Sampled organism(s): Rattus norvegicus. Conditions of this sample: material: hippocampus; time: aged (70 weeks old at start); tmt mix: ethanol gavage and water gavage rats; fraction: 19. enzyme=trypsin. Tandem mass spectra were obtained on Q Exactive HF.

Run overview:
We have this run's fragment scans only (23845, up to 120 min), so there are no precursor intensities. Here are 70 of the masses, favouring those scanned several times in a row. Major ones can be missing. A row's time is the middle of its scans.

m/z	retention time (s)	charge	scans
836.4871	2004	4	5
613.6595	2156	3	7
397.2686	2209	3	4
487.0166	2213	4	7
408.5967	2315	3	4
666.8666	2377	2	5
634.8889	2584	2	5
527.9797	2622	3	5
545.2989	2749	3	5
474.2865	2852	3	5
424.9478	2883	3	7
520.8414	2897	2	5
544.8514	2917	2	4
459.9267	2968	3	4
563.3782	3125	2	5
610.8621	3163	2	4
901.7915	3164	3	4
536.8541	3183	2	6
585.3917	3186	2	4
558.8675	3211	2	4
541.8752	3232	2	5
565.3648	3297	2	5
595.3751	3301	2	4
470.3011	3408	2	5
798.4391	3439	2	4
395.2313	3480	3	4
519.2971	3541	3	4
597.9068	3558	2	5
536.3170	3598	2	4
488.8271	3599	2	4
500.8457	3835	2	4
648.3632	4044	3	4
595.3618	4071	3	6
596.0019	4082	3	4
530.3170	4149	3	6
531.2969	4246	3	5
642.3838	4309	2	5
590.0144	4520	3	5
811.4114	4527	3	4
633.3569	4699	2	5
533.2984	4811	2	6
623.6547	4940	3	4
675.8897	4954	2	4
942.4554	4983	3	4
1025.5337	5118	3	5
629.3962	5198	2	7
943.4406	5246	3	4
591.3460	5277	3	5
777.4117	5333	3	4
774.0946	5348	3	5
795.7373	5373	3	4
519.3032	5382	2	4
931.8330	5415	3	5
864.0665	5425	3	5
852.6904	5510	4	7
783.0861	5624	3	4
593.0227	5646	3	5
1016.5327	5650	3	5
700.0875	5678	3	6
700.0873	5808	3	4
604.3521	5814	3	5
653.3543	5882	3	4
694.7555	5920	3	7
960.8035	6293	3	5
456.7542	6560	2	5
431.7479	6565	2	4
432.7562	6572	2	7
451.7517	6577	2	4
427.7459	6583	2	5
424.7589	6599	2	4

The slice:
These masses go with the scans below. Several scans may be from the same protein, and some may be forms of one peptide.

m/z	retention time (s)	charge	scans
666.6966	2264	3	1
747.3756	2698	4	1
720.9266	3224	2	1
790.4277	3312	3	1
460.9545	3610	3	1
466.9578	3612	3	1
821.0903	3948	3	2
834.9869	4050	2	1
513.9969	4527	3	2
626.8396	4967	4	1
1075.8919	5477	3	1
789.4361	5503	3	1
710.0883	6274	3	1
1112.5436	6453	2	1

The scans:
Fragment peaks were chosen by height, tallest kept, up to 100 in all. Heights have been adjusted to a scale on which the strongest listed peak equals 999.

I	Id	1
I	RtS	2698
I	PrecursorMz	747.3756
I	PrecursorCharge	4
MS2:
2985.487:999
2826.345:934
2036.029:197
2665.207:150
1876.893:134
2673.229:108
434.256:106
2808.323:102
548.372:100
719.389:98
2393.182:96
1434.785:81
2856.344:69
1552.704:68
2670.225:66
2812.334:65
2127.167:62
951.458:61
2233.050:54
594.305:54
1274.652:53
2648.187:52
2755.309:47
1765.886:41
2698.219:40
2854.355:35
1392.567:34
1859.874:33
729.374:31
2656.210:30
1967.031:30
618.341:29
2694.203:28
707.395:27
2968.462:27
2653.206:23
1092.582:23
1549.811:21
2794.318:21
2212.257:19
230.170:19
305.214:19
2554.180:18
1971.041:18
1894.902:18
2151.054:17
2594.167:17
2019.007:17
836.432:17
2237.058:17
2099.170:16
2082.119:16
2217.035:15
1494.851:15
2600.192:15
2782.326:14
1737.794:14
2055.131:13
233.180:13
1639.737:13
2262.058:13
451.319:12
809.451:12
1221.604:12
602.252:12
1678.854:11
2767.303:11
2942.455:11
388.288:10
Ion assignments: 451.319 y1 +K[+304.2071], 548.372 y2 +P, 809.451 y4 +TC[+57.0215], 1092.582 y6 +PW, 1434.785 y9 +SVR, 1549.811 y10 +D, 1678.854 y11 +E, 1765.886 y12 +S, 2036.029 y14 +NR, 2151.054 y15 +D, 2393.182 y17 +LE, 594.305 b3 +[+304.2071]-SSD, 707.395 b4 +L, 836.432 b5 +E, 951.458 b6 +D, 1221.604 b8 +NR, 1552.704 b11 +SED, 1639.737 b12 +S, 1894.902 b14 +VR, 2019.007 y14-NH3, 1876.893 b14-H2O, 2262.058 b17-NH3, 305.214 whole tag
Match: [+304.2071]-SSDLEDNRSEDSVRPWTC[+57.0215]PK[+304.2071]
ID confidence: 0.99
From: Signal-induced proliferation-associated 1-like protein 1 (Sipa1l1, O35412)

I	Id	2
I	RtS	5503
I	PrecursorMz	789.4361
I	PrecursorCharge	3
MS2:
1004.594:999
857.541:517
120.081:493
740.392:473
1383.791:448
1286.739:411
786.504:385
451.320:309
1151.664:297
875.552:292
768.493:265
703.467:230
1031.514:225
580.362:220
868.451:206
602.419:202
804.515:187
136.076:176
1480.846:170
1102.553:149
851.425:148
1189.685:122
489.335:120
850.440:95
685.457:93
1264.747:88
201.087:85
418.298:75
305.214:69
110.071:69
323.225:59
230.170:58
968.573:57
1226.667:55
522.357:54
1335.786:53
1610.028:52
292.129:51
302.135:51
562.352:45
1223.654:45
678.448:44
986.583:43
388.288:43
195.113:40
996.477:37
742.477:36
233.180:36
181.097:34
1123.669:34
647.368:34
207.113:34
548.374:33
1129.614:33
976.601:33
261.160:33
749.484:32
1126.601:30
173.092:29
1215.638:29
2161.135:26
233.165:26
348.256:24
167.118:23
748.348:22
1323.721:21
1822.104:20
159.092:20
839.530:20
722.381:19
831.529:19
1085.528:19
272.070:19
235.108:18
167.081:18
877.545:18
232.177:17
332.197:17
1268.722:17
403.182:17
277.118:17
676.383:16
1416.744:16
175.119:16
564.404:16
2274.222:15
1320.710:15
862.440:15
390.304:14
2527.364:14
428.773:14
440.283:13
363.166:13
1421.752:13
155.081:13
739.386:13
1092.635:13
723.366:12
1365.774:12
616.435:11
Ion assignments: 451.320 y1 +K[+304.2071], 580.362 y2 +E, 740.392 y3 +C[+57.0215], 868.451 y4 +Q, 1031.514 y5 +Y, 1102.553 y6 +A, 1215.638 y7 +L, 418.298 b1 +[+304.2071]-L, 489.335 b2 +A, 602.419 b3 +L, 703.467 b4 +T, 804.515 b5 +T, 875.552 b6 +A, 1004.594 b7 +E, 1151.664 b8 +F, 1264.747 b9 +L, 1335.786 b10 +A, 562.352 y2-H2O, 722.381 y3-H2O, 723.366 y3-NH3, 850.440 y4-H2O, 851.425 y4-NH3, 1085.528 y6-NH3, 685.457 b4-H2O, 786.504 b5-H2O, 857.541 b6-H2O, 986.583 b7-H2O, 1480.846 b11-H2O, 390.304 a1, 976.601 a7, 1123.669 a8, 155.081 TA-H2O internal, 173.092 TA internal, 201.087 AE internal, 207.113 AY-CO internal, 233.165 FL-CO internal, 235.108 AY internal, 261.160 FL internal, 277.118 EF internal, 292.129 YQ internal, 302.135 TAE internal, 332.197 FLA internal, 363.166 AYQ internal, 403.182 TTAE internal, 120.081 immonium F, 136.076 immonium Y, 305.214 whole tag
Match: [+304.2071]-LALTTAEFLAYQC[+57.0215]EK[+304.2071]
ID confidence: 0.99
From: V-type proton ATPase subunit B, brain isoform (Atp6v1b2, P62815)

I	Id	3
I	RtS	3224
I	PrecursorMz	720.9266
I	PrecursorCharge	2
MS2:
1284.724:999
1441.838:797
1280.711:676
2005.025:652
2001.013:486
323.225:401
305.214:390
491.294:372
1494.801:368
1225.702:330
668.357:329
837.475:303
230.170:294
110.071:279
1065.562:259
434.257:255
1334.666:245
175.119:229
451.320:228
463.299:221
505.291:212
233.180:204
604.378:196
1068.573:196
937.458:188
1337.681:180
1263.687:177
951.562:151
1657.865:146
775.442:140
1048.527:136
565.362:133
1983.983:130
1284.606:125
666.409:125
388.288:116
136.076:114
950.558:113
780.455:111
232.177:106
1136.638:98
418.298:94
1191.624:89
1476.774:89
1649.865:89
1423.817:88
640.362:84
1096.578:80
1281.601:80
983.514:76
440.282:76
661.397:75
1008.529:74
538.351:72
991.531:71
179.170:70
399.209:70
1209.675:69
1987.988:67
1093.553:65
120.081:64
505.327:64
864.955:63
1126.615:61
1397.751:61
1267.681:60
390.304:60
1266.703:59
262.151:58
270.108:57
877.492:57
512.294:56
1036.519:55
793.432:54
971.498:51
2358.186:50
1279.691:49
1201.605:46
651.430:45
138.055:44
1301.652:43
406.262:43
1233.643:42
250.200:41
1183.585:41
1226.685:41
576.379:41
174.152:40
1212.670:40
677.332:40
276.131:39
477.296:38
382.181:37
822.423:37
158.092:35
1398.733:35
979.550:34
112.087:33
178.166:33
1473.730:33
Ion assignments: 451.320 y1 +K[+304.2071], 565.362 y2 +N, 666.409 y3 +T, 780.455 y4 +N, 837.475 y5 +G, 950.558 y6 +L, 491.294 b1 +[+304.2071]-W, 604.378 b2 +L, 661.397 b3 +G, 775.442 b4 +N, 463.299 a1, 576.379 a2, 305.214 whole tag
Match: [+304.2071]-WLGNTNK[+304.2071]
ID confidence: 0.90
From: Spectrin repeat containing nuclear envelope protein 1 (Syne1, A0ABK0LEP2)

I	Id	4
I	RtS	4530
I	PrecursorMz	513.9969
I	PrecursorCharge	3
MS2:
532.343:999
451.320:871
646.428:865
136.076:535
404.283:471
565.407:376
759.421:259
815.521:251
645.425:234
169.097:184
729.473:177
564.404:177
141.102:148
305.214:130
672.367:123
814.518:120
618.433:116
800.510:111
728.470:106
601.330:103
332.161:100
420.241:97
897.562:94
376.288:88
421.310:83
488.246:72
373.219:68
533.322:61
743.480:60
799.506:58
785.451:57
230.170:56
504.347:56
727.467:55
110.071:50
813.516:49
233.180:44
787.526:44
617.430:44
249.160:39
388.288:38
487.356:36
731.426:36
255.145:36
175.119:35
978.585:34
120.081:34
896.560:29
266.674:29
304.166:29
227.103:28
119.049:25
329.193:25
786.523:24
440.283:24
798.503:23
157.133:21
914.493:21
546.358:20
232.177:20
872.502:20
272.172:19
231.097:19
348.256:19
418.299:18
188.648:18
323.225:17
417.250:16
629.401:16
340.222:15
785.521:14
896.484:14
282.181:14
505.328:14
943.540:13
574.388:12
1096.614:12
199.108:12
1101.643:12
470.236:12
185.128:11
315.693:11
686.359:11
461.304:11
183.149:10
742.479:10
Ion assignments: 451.320 y1 +K[+304.2071], 564.404 y2 +L, 727.467 y3 +Y, 798.503 y4 +A, 404.283 b1 +[+304.2071]-V, 532.343 b2 +Q, 645.425 b3 +L, 742.479 b4 +P, 813.516 b5 +A, 376.288 a1, 504.347 a2, 617.430 a3, 785.521 a5, 141.102 PA-CO internal, 169.097 PA internal, 282.181 LPA internal, 332.161 PAY internal, 136.076 immonium Y, 305.214 whole tag
Match: [+304.2071]-VQLPAYLK[+304.2071]
ID confidence: 0.99
From: CDGSH iron-sulfur domain-containing protein 2 (Cisd2, A0ABK0LB68)

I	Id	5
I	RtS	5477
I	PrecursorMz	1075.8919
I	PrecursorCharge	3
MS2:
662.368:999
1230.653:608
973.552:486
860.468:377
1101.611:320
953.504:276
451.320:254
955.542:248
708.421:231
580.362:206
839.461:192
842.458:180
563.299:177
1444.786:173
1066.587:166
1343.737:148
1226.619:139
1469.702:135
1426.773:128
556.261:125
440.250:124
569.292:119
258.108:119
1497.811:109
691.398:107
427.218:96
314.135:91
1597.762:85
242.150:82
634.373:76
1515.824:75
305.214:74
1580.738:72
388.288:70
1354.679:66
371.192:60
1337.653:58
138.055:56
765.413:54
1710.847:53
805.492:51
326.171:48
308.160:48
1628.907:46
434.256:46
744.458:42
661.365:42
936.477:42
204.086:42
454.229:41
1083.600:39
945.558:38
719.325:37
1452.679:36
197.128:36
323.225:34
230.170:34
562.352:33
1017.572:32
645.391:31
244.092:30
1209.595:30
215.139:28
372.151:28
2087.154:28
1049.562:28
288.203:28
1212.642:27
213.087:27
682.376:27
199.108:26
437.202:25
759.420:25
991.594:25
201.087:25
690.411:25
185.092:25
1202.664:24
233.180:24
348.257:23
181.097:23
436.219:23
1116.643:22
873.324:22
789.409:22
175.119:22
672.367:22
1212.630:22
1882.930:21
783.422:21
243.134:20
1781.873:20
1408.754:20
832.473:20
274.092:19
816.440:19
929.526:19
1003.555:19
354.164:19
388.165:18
Ion assignments: 451.320 y1 +K[+304.2071], 580.362 y2 +E, 708.421 y3 +Q, 839.461 y4 +M, 953.504 y5 +N, 1066.587 y6 +L, 1226.619 y7 +C[+57.0215], 1354.679 y8 +Q, 1469.702 y9 +D, 1597.762 y10 +Q, 1710.847 y11 +L, 1781.873 y12 +A, 1882.930 y13 +T, 434.256 b1 +[+304.2071]-E, 563.299 b2 +E, 662.368 b3 +V, 759.420 b4 +P, 860.468 b5 +T, 973.552 b6 +L, 1101.611 b7 +Q, 1230.653 b8 +E, 1343.737 b9 +I, 1444.786 b10 +T, 1515.824 b11 +A, 1628.907 b12 +L, 562.352 y2-H2O, 690.411 y3-H2O, 691.398 y3-NH3, 936.477 y5-NH3, 1049.562 y6-NH3, 1209.595 y7-NH3, 1337.653 y8-NH3, 1452.679 y9-NH3, 1580.738 y10-NH3, 842.458 b5-H2O, 955.542 b6-H2O, 1083.600 b7-H2O, 1212.642 b8-H2O, 1426.773 b10-H2O, 1497.811 b11-H2O, 634.373 a3, 832.473 a5, 945.558 a6, 1202.664 a8, 181.097 PT-H2O internal, 197.128 VP internal, 199.108 PT internal, 215.139 TL internal, 242.150 LQ internal, 243.134 EI internal, 244.092 QD internal, 258.108 QE internal, 308.160 EVP-H2O internal, 326.171 EVP internal, 371.192 LQE internal, 372.151 QDQ internal, 388.165 C[+57.0215]LN internal, 427.218 EVPT internal, 440.250 PTLQ internal, 569.292 PTLQE internal, 682.376 PTLQEI internal, 305.214 whole tag
Match: [+304.2071]-EEVPTLQEITALQDQC[+57.0215]LNMQEK[+304.2071]
ID confidence: 0.99
From: Spectrin repeat containing nuclear envelope protein 1 (Syne1, A0ABK0LEP2)

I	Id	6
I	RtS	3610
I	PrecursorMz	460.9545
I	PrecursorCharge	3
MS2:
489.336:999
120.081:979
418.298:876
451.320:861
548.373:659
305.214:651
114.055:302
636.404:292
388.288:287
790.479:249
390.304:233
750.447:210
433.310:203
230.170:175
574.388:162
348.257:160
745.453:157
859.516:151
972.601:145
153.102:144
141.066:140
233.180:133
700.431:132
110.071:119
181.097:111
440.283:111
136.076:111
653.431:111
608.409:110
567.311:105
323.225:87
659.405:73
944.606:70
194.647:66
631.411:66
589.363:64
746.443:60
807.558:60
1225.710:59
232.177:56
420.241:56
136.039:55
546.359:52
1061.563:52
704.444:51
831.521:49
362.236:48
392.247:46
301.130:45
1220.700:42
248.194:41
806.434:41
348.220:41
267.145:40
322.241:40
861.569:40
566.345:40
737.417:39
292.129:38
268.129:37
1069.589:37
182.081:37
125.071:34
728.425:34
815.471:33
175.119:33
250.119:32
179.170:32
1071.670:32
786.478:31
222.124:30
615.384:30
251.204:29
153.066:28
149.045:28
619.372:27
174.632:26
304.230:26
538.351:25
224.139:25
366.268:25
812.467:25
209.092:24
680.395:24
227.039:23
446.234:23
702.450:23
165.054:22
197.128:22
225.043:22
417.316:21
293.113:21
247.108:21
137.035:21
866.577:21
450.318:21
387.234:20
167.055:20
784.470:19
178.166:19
Ion assignments: 451.320 y1 +K[+304.2071], 548.373 y2 +P, 631.411 y3 +T[-18.0106], 745.453 y4 +N, 418.298 b1 +[+304.2071]-L, 489.336 b2 +A, 636.404 b3 +F, 750.447 b4 +N, 433.310 y1-H2O, 728.425 y4-NH3, 815.471 b5-H2O, 390.304 a1, 608.409 a3, 153.102 T[-18.0106]P-CO internal, 181.097 T[-18.0106]P internal, 120.081 immonium F, 305.214 whole tag
Match: [+304.2071]-LAFNT[-18.0106]PK[+304.2071]
ID confidence: 0.90
From: Signal-induced proliferation-associated 1-like protein 1 (Sipa1l1, O35412)

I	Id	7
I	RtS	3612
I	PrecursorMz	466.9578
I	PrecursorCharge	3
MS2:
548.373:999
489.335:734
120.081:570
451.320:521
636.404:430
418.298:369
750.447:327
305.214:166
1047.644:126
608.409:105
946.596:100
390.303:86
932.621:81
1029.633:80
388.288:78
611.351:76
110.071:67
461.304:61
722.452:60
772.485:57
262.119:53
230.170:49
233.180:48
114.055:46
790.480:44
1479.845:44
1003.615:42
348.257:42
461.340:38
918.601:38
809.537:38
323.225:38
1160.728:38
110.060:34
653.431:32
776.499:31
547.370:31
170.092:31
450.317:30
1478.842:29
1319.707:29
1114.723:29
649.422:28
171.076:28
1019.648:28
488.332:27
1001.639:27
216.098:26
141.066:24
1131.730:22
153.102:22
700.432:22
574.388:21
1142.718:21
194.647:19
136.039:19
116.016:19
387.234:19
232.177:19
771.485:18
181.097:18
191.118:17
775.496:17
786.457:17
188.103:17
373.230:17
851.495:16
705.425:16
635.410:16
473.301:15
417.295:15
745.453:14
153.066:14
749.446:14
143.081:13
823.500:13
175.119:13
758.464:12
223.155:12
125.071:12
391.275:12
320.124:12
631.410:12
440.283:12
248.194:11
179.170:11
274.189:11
Against scan 6, the neutral mass is about 18.01 Da heavier. Shared peaks include that scan's b1, b2, b3, b4, y1 and y2. Moved by the same mass: that scan's y3 to 649.422.
Ion assignments: 451.320 y1 +K[+304.2071], 548.373 y2 +P, 649.422 y3 +T, 418.298 b1 +[+304.2071]-L, 489.335 b2 +A, 636.404 b3 +F, 750.447 b4 +N, 851.495 b5 +T, 631.410 y3-H2O, 745.453 y4-H2O, 373.230 y4-H2O++, 390.303 a1, 461.340 a2, 608.409 a3, 722.452 a4, 823.500 a5, 188.103 NT-CO internal, 216.098 NT internal, 262.119 FN internal, 120.081 immonium F, 305.214 whole tag
Match: [+304.2071]-LAFNTPK[+304.2071]
ID confidence: 0.99
From: Signal-induced proliferation-associated 1-like protein 1 (Sipa1l1, O35412)

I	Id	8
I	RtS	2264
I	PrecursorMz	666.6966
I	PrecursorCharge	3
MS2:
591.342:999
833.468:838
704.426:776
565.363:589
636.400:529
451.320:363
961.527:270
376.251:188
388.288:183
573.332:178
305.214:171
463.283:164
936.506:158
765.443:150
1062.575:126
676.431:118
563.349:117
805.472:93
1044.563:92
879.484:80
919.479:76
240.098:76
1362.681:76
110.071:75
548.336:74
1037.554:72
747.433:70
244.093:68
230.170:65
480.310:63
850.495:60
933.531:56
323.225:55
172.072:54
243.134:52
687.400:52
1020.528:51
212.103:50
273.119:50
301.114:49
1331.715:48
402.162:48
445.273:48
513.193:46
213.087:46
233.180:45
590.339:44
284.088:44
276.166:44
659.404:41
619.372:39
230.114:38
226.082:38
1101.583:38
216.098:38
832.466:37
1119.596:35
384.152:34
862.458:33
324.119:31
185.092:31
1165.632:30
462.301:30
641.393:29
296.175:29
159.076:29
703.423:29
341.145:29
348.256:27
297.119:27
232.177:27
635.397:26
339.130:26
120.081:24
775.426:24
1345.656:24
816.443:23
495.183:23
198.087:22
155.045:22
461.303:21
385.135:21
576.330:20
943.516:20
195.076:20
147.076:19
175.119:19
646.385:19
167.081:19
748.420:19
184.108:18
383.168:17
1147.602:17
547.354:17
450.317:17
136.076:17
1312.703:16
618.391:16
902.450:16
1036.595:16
Ion assignments: 451.320 y1 +K[+304.2071], 565.363 y2 +N, 636.400 y3 +A, 765.443 y4 +E, 879.484 y5 +N, 936.506 y6 +G, 1037.554 y7 +T, 376.251 b1 +[+304.2071]-A, 463.283 b2 +S, 591.342 b3 +Q, 704.426 b4 +L, 833.468 b5 +E, 961.527 b6 +Q, 1062.575 b7 +T, 1119.596 b8 +G, 1362.681 b10 +NE, 547.354 y2-H2O, 548.336 y2-NH3, 618.391 y3-H2O, 619.372 y3-NH3, 747.433 y4-H2O, 748.420 y4-NH3, 862.458 y5-NH3, 919.479 y6-NH3, 1020.528 y7-NH3, 1147.602 y8-H2O, 445.273 b2-H2O, 573.332 b3-H2O, 687.400 b4-NH3, 816.443 b5-NH3, 943.516 b6-H2O, 1044.563 b7-H2O, 1101.583 b8-H2O, 1345.656 b10-NH3, 348.256 a1, 563.349 a3, 676.431 a4, 805.472 a5, 933.531 a6, 159.076 TG internal, 172.072 GN internal, 198.087 SQ-H2O internal, 212.103 QT-H2O internal, 216.098 SQ internal, 226.082 NE-H2O internal, 230.114 QT internal, 243.134 LE internal, 244.093 NE internal, 273.119 TGN internal, 301.114 GNE internal, 402.162 TGNE internal, 305.214 whole tag
Match: [+304.2071]-ASQLEQTGNEANK[+304.2071]
ID confidence: 0.99
From: Spectrin repeat containing nuclear envelope protein 1 (Syne1, A0ABK0LEP2)

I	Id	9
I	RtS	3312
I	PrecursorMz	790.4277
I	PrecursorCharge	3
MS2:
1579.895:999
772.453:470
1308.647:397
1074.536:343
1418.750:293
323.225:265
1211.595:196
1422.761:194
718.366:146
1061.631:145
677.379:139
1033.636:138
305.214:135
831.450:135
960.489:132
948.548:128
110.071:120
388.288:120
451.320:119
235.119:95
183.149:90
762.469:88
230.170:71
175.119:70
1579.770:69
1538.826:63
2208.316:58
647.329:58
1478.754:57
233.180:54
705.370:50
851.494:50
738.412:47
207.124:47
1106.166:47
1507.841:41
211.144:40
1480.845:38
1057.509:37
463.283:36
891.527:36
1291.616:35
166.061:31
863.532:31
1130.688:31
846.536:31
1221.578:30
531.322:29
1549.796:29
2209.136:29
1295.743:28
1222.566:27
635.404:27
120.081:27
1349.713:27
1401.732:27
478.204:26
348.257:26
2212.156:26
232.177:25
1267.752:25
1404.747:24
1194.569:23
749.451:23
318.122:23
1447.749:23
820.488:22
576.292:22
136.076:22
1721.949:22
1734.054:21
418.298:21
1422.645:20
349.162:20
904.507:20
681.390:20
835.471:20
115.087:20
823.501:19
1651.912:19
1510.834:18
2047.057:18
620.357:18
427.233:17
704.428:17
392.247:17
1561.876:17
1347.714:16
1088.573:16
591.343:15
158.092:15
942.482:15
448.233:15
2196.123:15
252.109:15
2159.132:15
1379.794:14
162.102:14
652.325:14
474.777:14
Ion assignments: 175.119 y1 +R, 448.233 y3 +IC[+57.0215], 576.292 y4 +Q, 647.329 y5 +A, 718.366 y6 +A, 831.450 y7 +I, 960.489 y8 +E, 1074.536 y9 +N, 1211.595 y10 +H, 1308.647 y11 +P, 1478.754 y13 +GL, 1549.796 y14 +A, 749.451 b4, 820.488 b5 +A, 891.527 b6 +A, 948.548 b7 +G, 1061.631 b8 +L, 1295.743 b10 +PH, 1538.826 b12 +NE, 1651.912 b13 +I, 158.092 y1-NH3, 318.122 y2-NH3, 942.482 y8-H2O, 1057.509 y9-NH3, 1194.569 y10-NH3, 1291.616 y11-NH3, 863.532 a6, 1033.636 a8, 1267.752 a10, 1510.834 a12, 349.162 PHN internal, 478.204 PHNE internal, 110.071 immonium H, 120.081 immonium F, 305.214 whole tag
Match: [+304.2071]-PIFSAAGLPHNEIAAQIC[+57.0215]R
ID confidence: 0.99
From: V-type proton ATPase subunit B, brain isoform (Atp6v1b2, P62815)

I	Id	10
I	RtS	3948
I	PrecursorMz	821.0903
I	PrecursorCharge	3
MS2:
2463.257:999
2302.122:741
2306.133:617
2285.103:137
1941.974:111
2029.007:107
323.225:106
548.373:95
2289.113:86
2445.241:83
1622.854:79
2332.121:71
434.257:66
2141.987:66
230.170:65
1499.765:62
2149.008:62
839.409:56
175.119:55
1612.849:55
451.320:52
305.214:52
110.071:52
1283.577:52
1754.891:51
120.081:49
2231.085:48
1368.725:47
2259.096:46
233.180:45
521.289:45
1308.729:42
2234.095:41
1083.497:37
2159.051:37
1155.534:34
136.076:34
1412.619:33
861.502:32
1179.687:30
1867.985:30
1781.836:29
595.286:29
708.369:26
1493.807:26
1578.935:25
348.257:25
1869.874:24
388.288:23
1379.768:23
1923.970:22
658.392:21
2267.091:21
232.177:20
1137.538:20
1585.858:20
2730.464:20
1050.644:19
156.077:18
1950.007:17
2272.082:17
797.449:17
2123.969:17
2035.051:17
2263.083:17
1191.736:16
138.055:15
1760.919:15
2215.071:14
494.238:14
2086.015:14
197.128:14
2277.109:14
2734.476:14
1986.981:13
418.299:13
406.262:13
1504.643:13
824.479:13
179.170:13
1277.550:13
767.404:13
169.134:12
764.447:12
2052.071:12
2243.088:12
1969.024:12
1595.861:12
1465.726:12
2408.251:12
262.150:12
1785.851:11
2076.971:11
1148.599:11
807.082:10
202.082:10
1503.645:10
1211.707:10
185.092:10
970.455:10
Ion assignments: 175.119 y1 +R, 262.150 y2 +S, 494.238 y4 +TM, 595.286 y5 +T, 708.369 y6 +L, 839.409 y7 +M, 434.257 b1 +[+304.2071]-E, 521.289 b2 +S, 1050.644 b4 +PK[+304.2071], 1179.687 b5 +E, 1308.729 b6 +E, 1379.768 b7 +A, 1493.807 b8 +N, 1622.854 b9 +E, 1950.007 b12-H2O, 406.262 a1, 305.214 whole tag
Match: [+304.2071]-ESPK[+304.2071]EEANEMLTTMSR
ID confidence: 0.90
From: Spectrin repeat containing nuclear envelope protein 1 (Syne1, A0ABK0LEP2)

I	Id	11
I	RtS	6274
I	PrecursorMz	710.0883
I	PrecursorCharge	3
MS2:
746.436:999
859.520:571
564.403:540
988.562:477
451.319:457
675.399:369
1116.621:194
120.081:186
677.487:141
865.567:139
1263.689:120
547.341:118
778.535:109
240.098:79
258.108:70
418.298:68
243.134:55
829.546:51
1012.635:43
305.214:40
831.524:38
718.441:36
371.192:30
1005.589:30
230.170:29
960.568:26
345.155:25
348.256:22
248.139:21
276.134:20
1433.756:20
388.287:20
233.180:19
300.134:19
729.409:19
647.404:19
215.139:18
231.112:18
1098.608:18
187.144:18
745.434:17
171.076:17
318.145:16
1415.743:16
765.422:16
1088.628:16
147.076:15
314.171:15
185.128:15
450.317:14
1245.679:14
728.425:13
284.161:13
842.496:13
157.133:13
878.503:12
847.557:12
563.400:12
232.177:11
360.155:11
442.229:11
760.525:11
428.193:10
Ion assignments: 451.319 y1 +K[+304.2071], 564.403 y2 +L, 677.487 y3 +L, 778.535 y4 +T, 865.567 y5 +S, 1012.635 y6 +F, 418.298 b1 +[+304.2071]-L, 547.341 b2 +E, 675.399 b3 +Q, 746.436 b4 +A, 859.520 b5 +L, 988.562 b6 +E, 1116.621 b7 +Q, 1263.689 b8 +F, 760.525 y4-H2O, 847.557 y5-H2O, 728.425 b4-H2O, 729.409 b4-NH3, 842.496 b5-NH3, 1098.608 b7-H2O, 1245.679 b8-H2O, 1433.756 b10-H2O, 647.404 a3, 718.441 a4, 831.524 a5, 960.568 a6, 1088.628 a7, 157.133 AL-CO internal, 185.128 AL internal, 187.144 TL-CO internal, 215.139 TL internal, 240.098 EQ-H2O internal, 243.134 LE internal, 248.139 QF-CO internal, 258.108 EQ internal, 276.134 QF internal, 314.171 ALE internal, 371.192 LEQ internal, 442.229 EQAL internal, 120.081 immonium F, 305.214 whole tag
Match: [+304.2071]-LEQALEQFSTLLK[+304.2071]
ID confidence: 0.99
From: Spectrin repeat containing nuclear envelope protein 1 (Syne1, A0ABK0LEP2)

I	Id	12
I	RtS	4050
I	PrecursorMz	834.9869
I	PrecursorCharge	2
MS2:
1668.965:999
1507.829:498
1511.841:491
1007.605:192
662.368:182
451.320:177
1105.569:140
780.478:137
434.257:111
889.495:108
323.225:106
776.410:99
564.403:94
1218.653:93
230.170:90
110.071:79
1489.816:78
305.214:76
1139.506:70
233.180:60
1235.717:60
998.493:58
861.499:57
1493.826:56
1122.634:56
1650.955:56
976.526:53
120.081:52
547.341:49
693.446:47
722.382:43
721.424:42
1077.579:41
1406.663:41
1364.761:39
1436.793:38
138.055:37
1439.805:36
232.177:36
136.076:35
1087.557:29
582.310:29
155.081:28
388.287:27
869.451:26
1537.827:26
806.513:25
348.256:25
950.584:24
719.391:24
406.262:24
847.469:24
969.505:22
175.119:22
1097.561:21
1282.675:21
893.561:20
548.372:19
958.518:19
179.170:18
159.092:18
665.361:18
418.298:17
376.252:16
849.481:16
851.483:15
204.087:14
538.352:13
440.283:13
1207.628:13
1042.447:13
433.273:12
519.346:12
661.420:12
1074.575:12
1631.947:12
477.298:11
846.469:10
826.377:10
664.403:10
Ion assignments: 451.320 y1 +K[+304.2071], 564.403 y2 +L, 693.446 y3 +E, 780.478 y4 +S, 893.561 y5 +I, 950.584 y6 +G, 1007.605 y7 +G, 1122.634 y8 +D, 1235.717 y9 +L, 434.257 b1 +[+304.2071]-E, 547.341 b2 +L, 662.368 b3 +D, 719.391 b4 +G, 776.410 b5 +G, 889.495 b6 +I, 976.526 b7 +S, 1105.569 b8 +E, 1218.653 b9 +L, 958.518 b7-H2O, 1087.557 b8-H2O, 406.262 a1, 519.346 a2, 861.499 a6, 1077.579 a8, 1668.965 prec, 305.214 whole tag
Match: [+304.2071]-ELDGGISELK[+304.2071]
ID confidence: 0.99
From: Spectrin repeat containing nuclear envelope protein 1 (Syne1, A0ABK0LEP2)

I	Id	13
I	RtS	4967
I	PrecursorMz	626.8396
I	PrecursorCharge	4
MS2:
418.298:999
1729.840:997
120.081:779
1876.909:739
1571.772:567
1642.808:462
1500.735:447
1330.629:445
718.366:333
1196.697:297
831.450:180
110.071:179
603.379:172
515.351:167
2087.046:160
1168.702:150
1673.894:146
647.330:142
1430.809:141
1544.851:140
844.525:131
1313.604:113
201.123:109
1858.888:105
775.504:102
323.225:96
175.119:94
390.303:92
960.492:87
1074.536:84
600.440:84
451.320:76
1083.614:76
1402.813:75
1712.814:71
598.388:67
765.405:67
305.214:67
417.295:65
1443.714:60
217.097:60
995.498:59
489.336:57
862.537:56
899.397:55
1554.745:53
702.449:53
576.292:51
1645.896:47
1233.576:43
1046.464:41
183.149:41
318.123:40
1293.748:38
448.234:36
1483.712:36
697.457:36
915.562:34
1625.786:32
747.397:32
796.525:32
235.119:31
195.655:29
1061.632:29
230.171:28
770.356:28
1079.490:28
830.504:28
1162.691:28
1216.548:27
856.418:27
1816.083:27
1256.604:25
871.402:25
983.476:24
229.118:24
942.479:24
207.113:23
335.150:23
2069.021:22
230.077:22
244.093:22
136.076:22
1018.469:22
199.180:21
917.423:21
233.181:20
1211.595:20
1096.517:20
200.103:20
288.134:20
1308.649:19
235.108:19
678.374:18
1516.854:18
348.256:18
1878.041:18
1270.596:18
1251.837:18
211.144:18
Ion assignments: -
Match: unknown

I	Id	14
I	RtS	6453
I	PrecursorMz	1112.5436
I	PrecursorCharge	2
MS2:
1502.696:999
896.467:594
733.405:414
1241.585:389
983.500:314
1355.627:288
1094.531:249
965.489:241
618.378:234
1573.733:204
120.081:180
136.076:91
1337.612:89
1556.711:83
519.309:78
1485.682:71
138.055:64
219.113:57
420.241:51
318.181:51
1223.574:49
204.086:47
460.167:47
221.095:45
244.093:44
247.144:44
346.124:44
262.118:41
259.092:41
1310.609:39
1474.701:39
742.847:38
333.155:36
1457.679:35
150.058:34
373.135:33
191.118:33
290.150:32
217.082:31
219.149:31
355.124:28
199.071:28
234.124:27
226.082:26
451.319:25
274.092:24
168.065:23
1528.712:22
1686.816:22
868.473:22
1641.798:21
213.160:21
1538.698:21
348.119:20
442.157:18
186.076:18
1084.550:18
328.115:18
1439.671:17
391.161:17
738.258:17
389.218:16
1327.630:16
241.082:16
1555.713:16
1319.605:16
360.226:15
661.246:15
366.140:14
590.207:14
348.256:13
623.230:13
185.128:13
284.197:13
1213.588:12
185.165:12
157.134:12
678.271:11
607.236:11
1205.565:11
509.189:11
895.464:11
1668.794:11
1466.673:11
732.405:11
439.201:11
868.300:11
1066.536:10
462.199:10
Ion assignments: 150.058 y1 +M, 221.095 y2 +A, 439.201 y4 +FA, 420.241 b1 +[+304.2071]-D, 519.309 b2 +V, 618.378 b3 +V, 733.405 b4 +D, 896.467 b5 +Y, 983.500 b6 +S, 1241.585 b8 +EE, 1355.627 b9 +N, 1502.696 b10 +F, 1573.733 b11 +A, 1686.816 b12 +I, 1310.609 y12-H2O, 965.489 b6-H2O, 1094.531 b7-H2O, 1223.574 b8-H2O, 1337.612 b9-H2O, 1485.682 b10-NH3, 1555.713 b11-H2O, 1556.711 b11-NH3, 1668.794 b12-H2O, 868.473 a5, 1213.588 a8, 1327.630 a9, 1474.701 a10, 157.134 AI-CO internal, 185.128 AI internal, 185.165 IV-CO internal, 191.118 FA-CO internal, 199.071 SE-H2O internal, 213.160 IV internal, 217.082 SE internal, 219.113 FA internal, 219.149 VF-CO internal, 226.082 EN-H2O internal, 234.124 NF-CO internal, 241.082 EE-H2O internal, 244.093 EN internal, 247.144 VF internal, 259.092 EE internal, 262.118 NF internal, 284.197 AIV internal, 290.150 FAA internal, 318.181 VFA internal, 328.115 SEE-H2O internal, 333.155 NFA internal, 346.124 SEE internal, 355.124 EEN-H2O internal, 360.226 IVF internal, 373.135 EEN internal, 389.218 VFAA internal, 391.161 ENF internal, 460.167 SEEN internal, 462.199 ENFA internal, 509.189 YSEE internal, 120.081 immonium F, 136.076 immonium Y
Match: [+304.2071]-DVVDYSEENFAIVFAAM
ID confidence: 0.99
From: V-type proton ATPase subunit B, brain isoform (Atp6v1b2, P62815)

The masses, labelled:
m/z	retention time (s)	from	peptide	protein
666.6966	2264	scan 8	[+304.2071]-ASQLEQTGNEANK[+304.2071]	Syne1
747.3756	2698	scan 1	[+304.2071]-SSDLEDNRSEDSVRPWTC[+57.0215]PK[+304.2071]	Sipa1l1
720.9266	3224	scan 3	[+304.2071]-WLGNTNK[+304.2071]	Syne1
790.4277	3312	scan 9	[+304.2071]-PIFSAAGLPHNEIAAQIC[+57.0215]R	Atp6v1b2
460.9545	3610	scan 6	[+304.2071]-LAFNT[-18.0106]PK[+304.2071]	Sipa1l1
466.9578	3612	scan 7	[+304.2071]-LAFNTPK[+304.2071]	Sipa1l1
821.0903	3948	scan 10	[+304.2071]-ESPK[+304.2071]EEANEMLTTMSR	Syne1
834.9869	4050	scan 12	[+304.2071]-ELDGGISELK[+304.2071]	Syne1
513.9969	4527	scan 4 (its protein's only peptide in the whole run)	[+304.2071]-VQLPAYLK[+304.2071]	Cisd2 (rests on one peptide)
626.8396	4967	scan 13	not assigned	-
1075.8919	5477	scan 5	[+304.2071]-EEVPTLQEITALQDQC[+57.0215]LNMQEK[+304.2071]	Syne1
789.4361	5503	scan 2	[+304.2071]-LALTTAEFLAYQC[+57.0215]EK[+304.2071]	Atp6v1b2
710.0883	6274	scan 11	[+304.2071]-LEQALEQFSTLLK[+304.2071]	Syne1
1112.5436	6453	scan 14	[+304.2071]-DVVDYSEENFAIVFAAM	Atp6v1b2

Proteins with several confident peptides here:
- Scans 1, 6 and 7: 2 peptides of Signal-induced proliferation-associated 1-like protein 1 (Sipa1l1, O35412). These scans cover residues 310-329 and 588-594 of its 1822 residues.
- Scans 2, 9 and 14: 3 peptides of V-type proton ATPase subunit B, brain isoform (Atp6v1b2, P62815). These scans cover residues 190-208, 218-234 and 277-291 of its 511 residues.
- Scans 3, 5, 8, 10, 11 and 12: 6 peptides of Spectrin repeat containing nuclear envelope protein 1 (Syne1, A0ABK0LEP2). These scans cover residues 766-781, 2953-2965, 5154-5166, 5277-5298, 6538-6547 and 6779-6785 of its 8820 residues.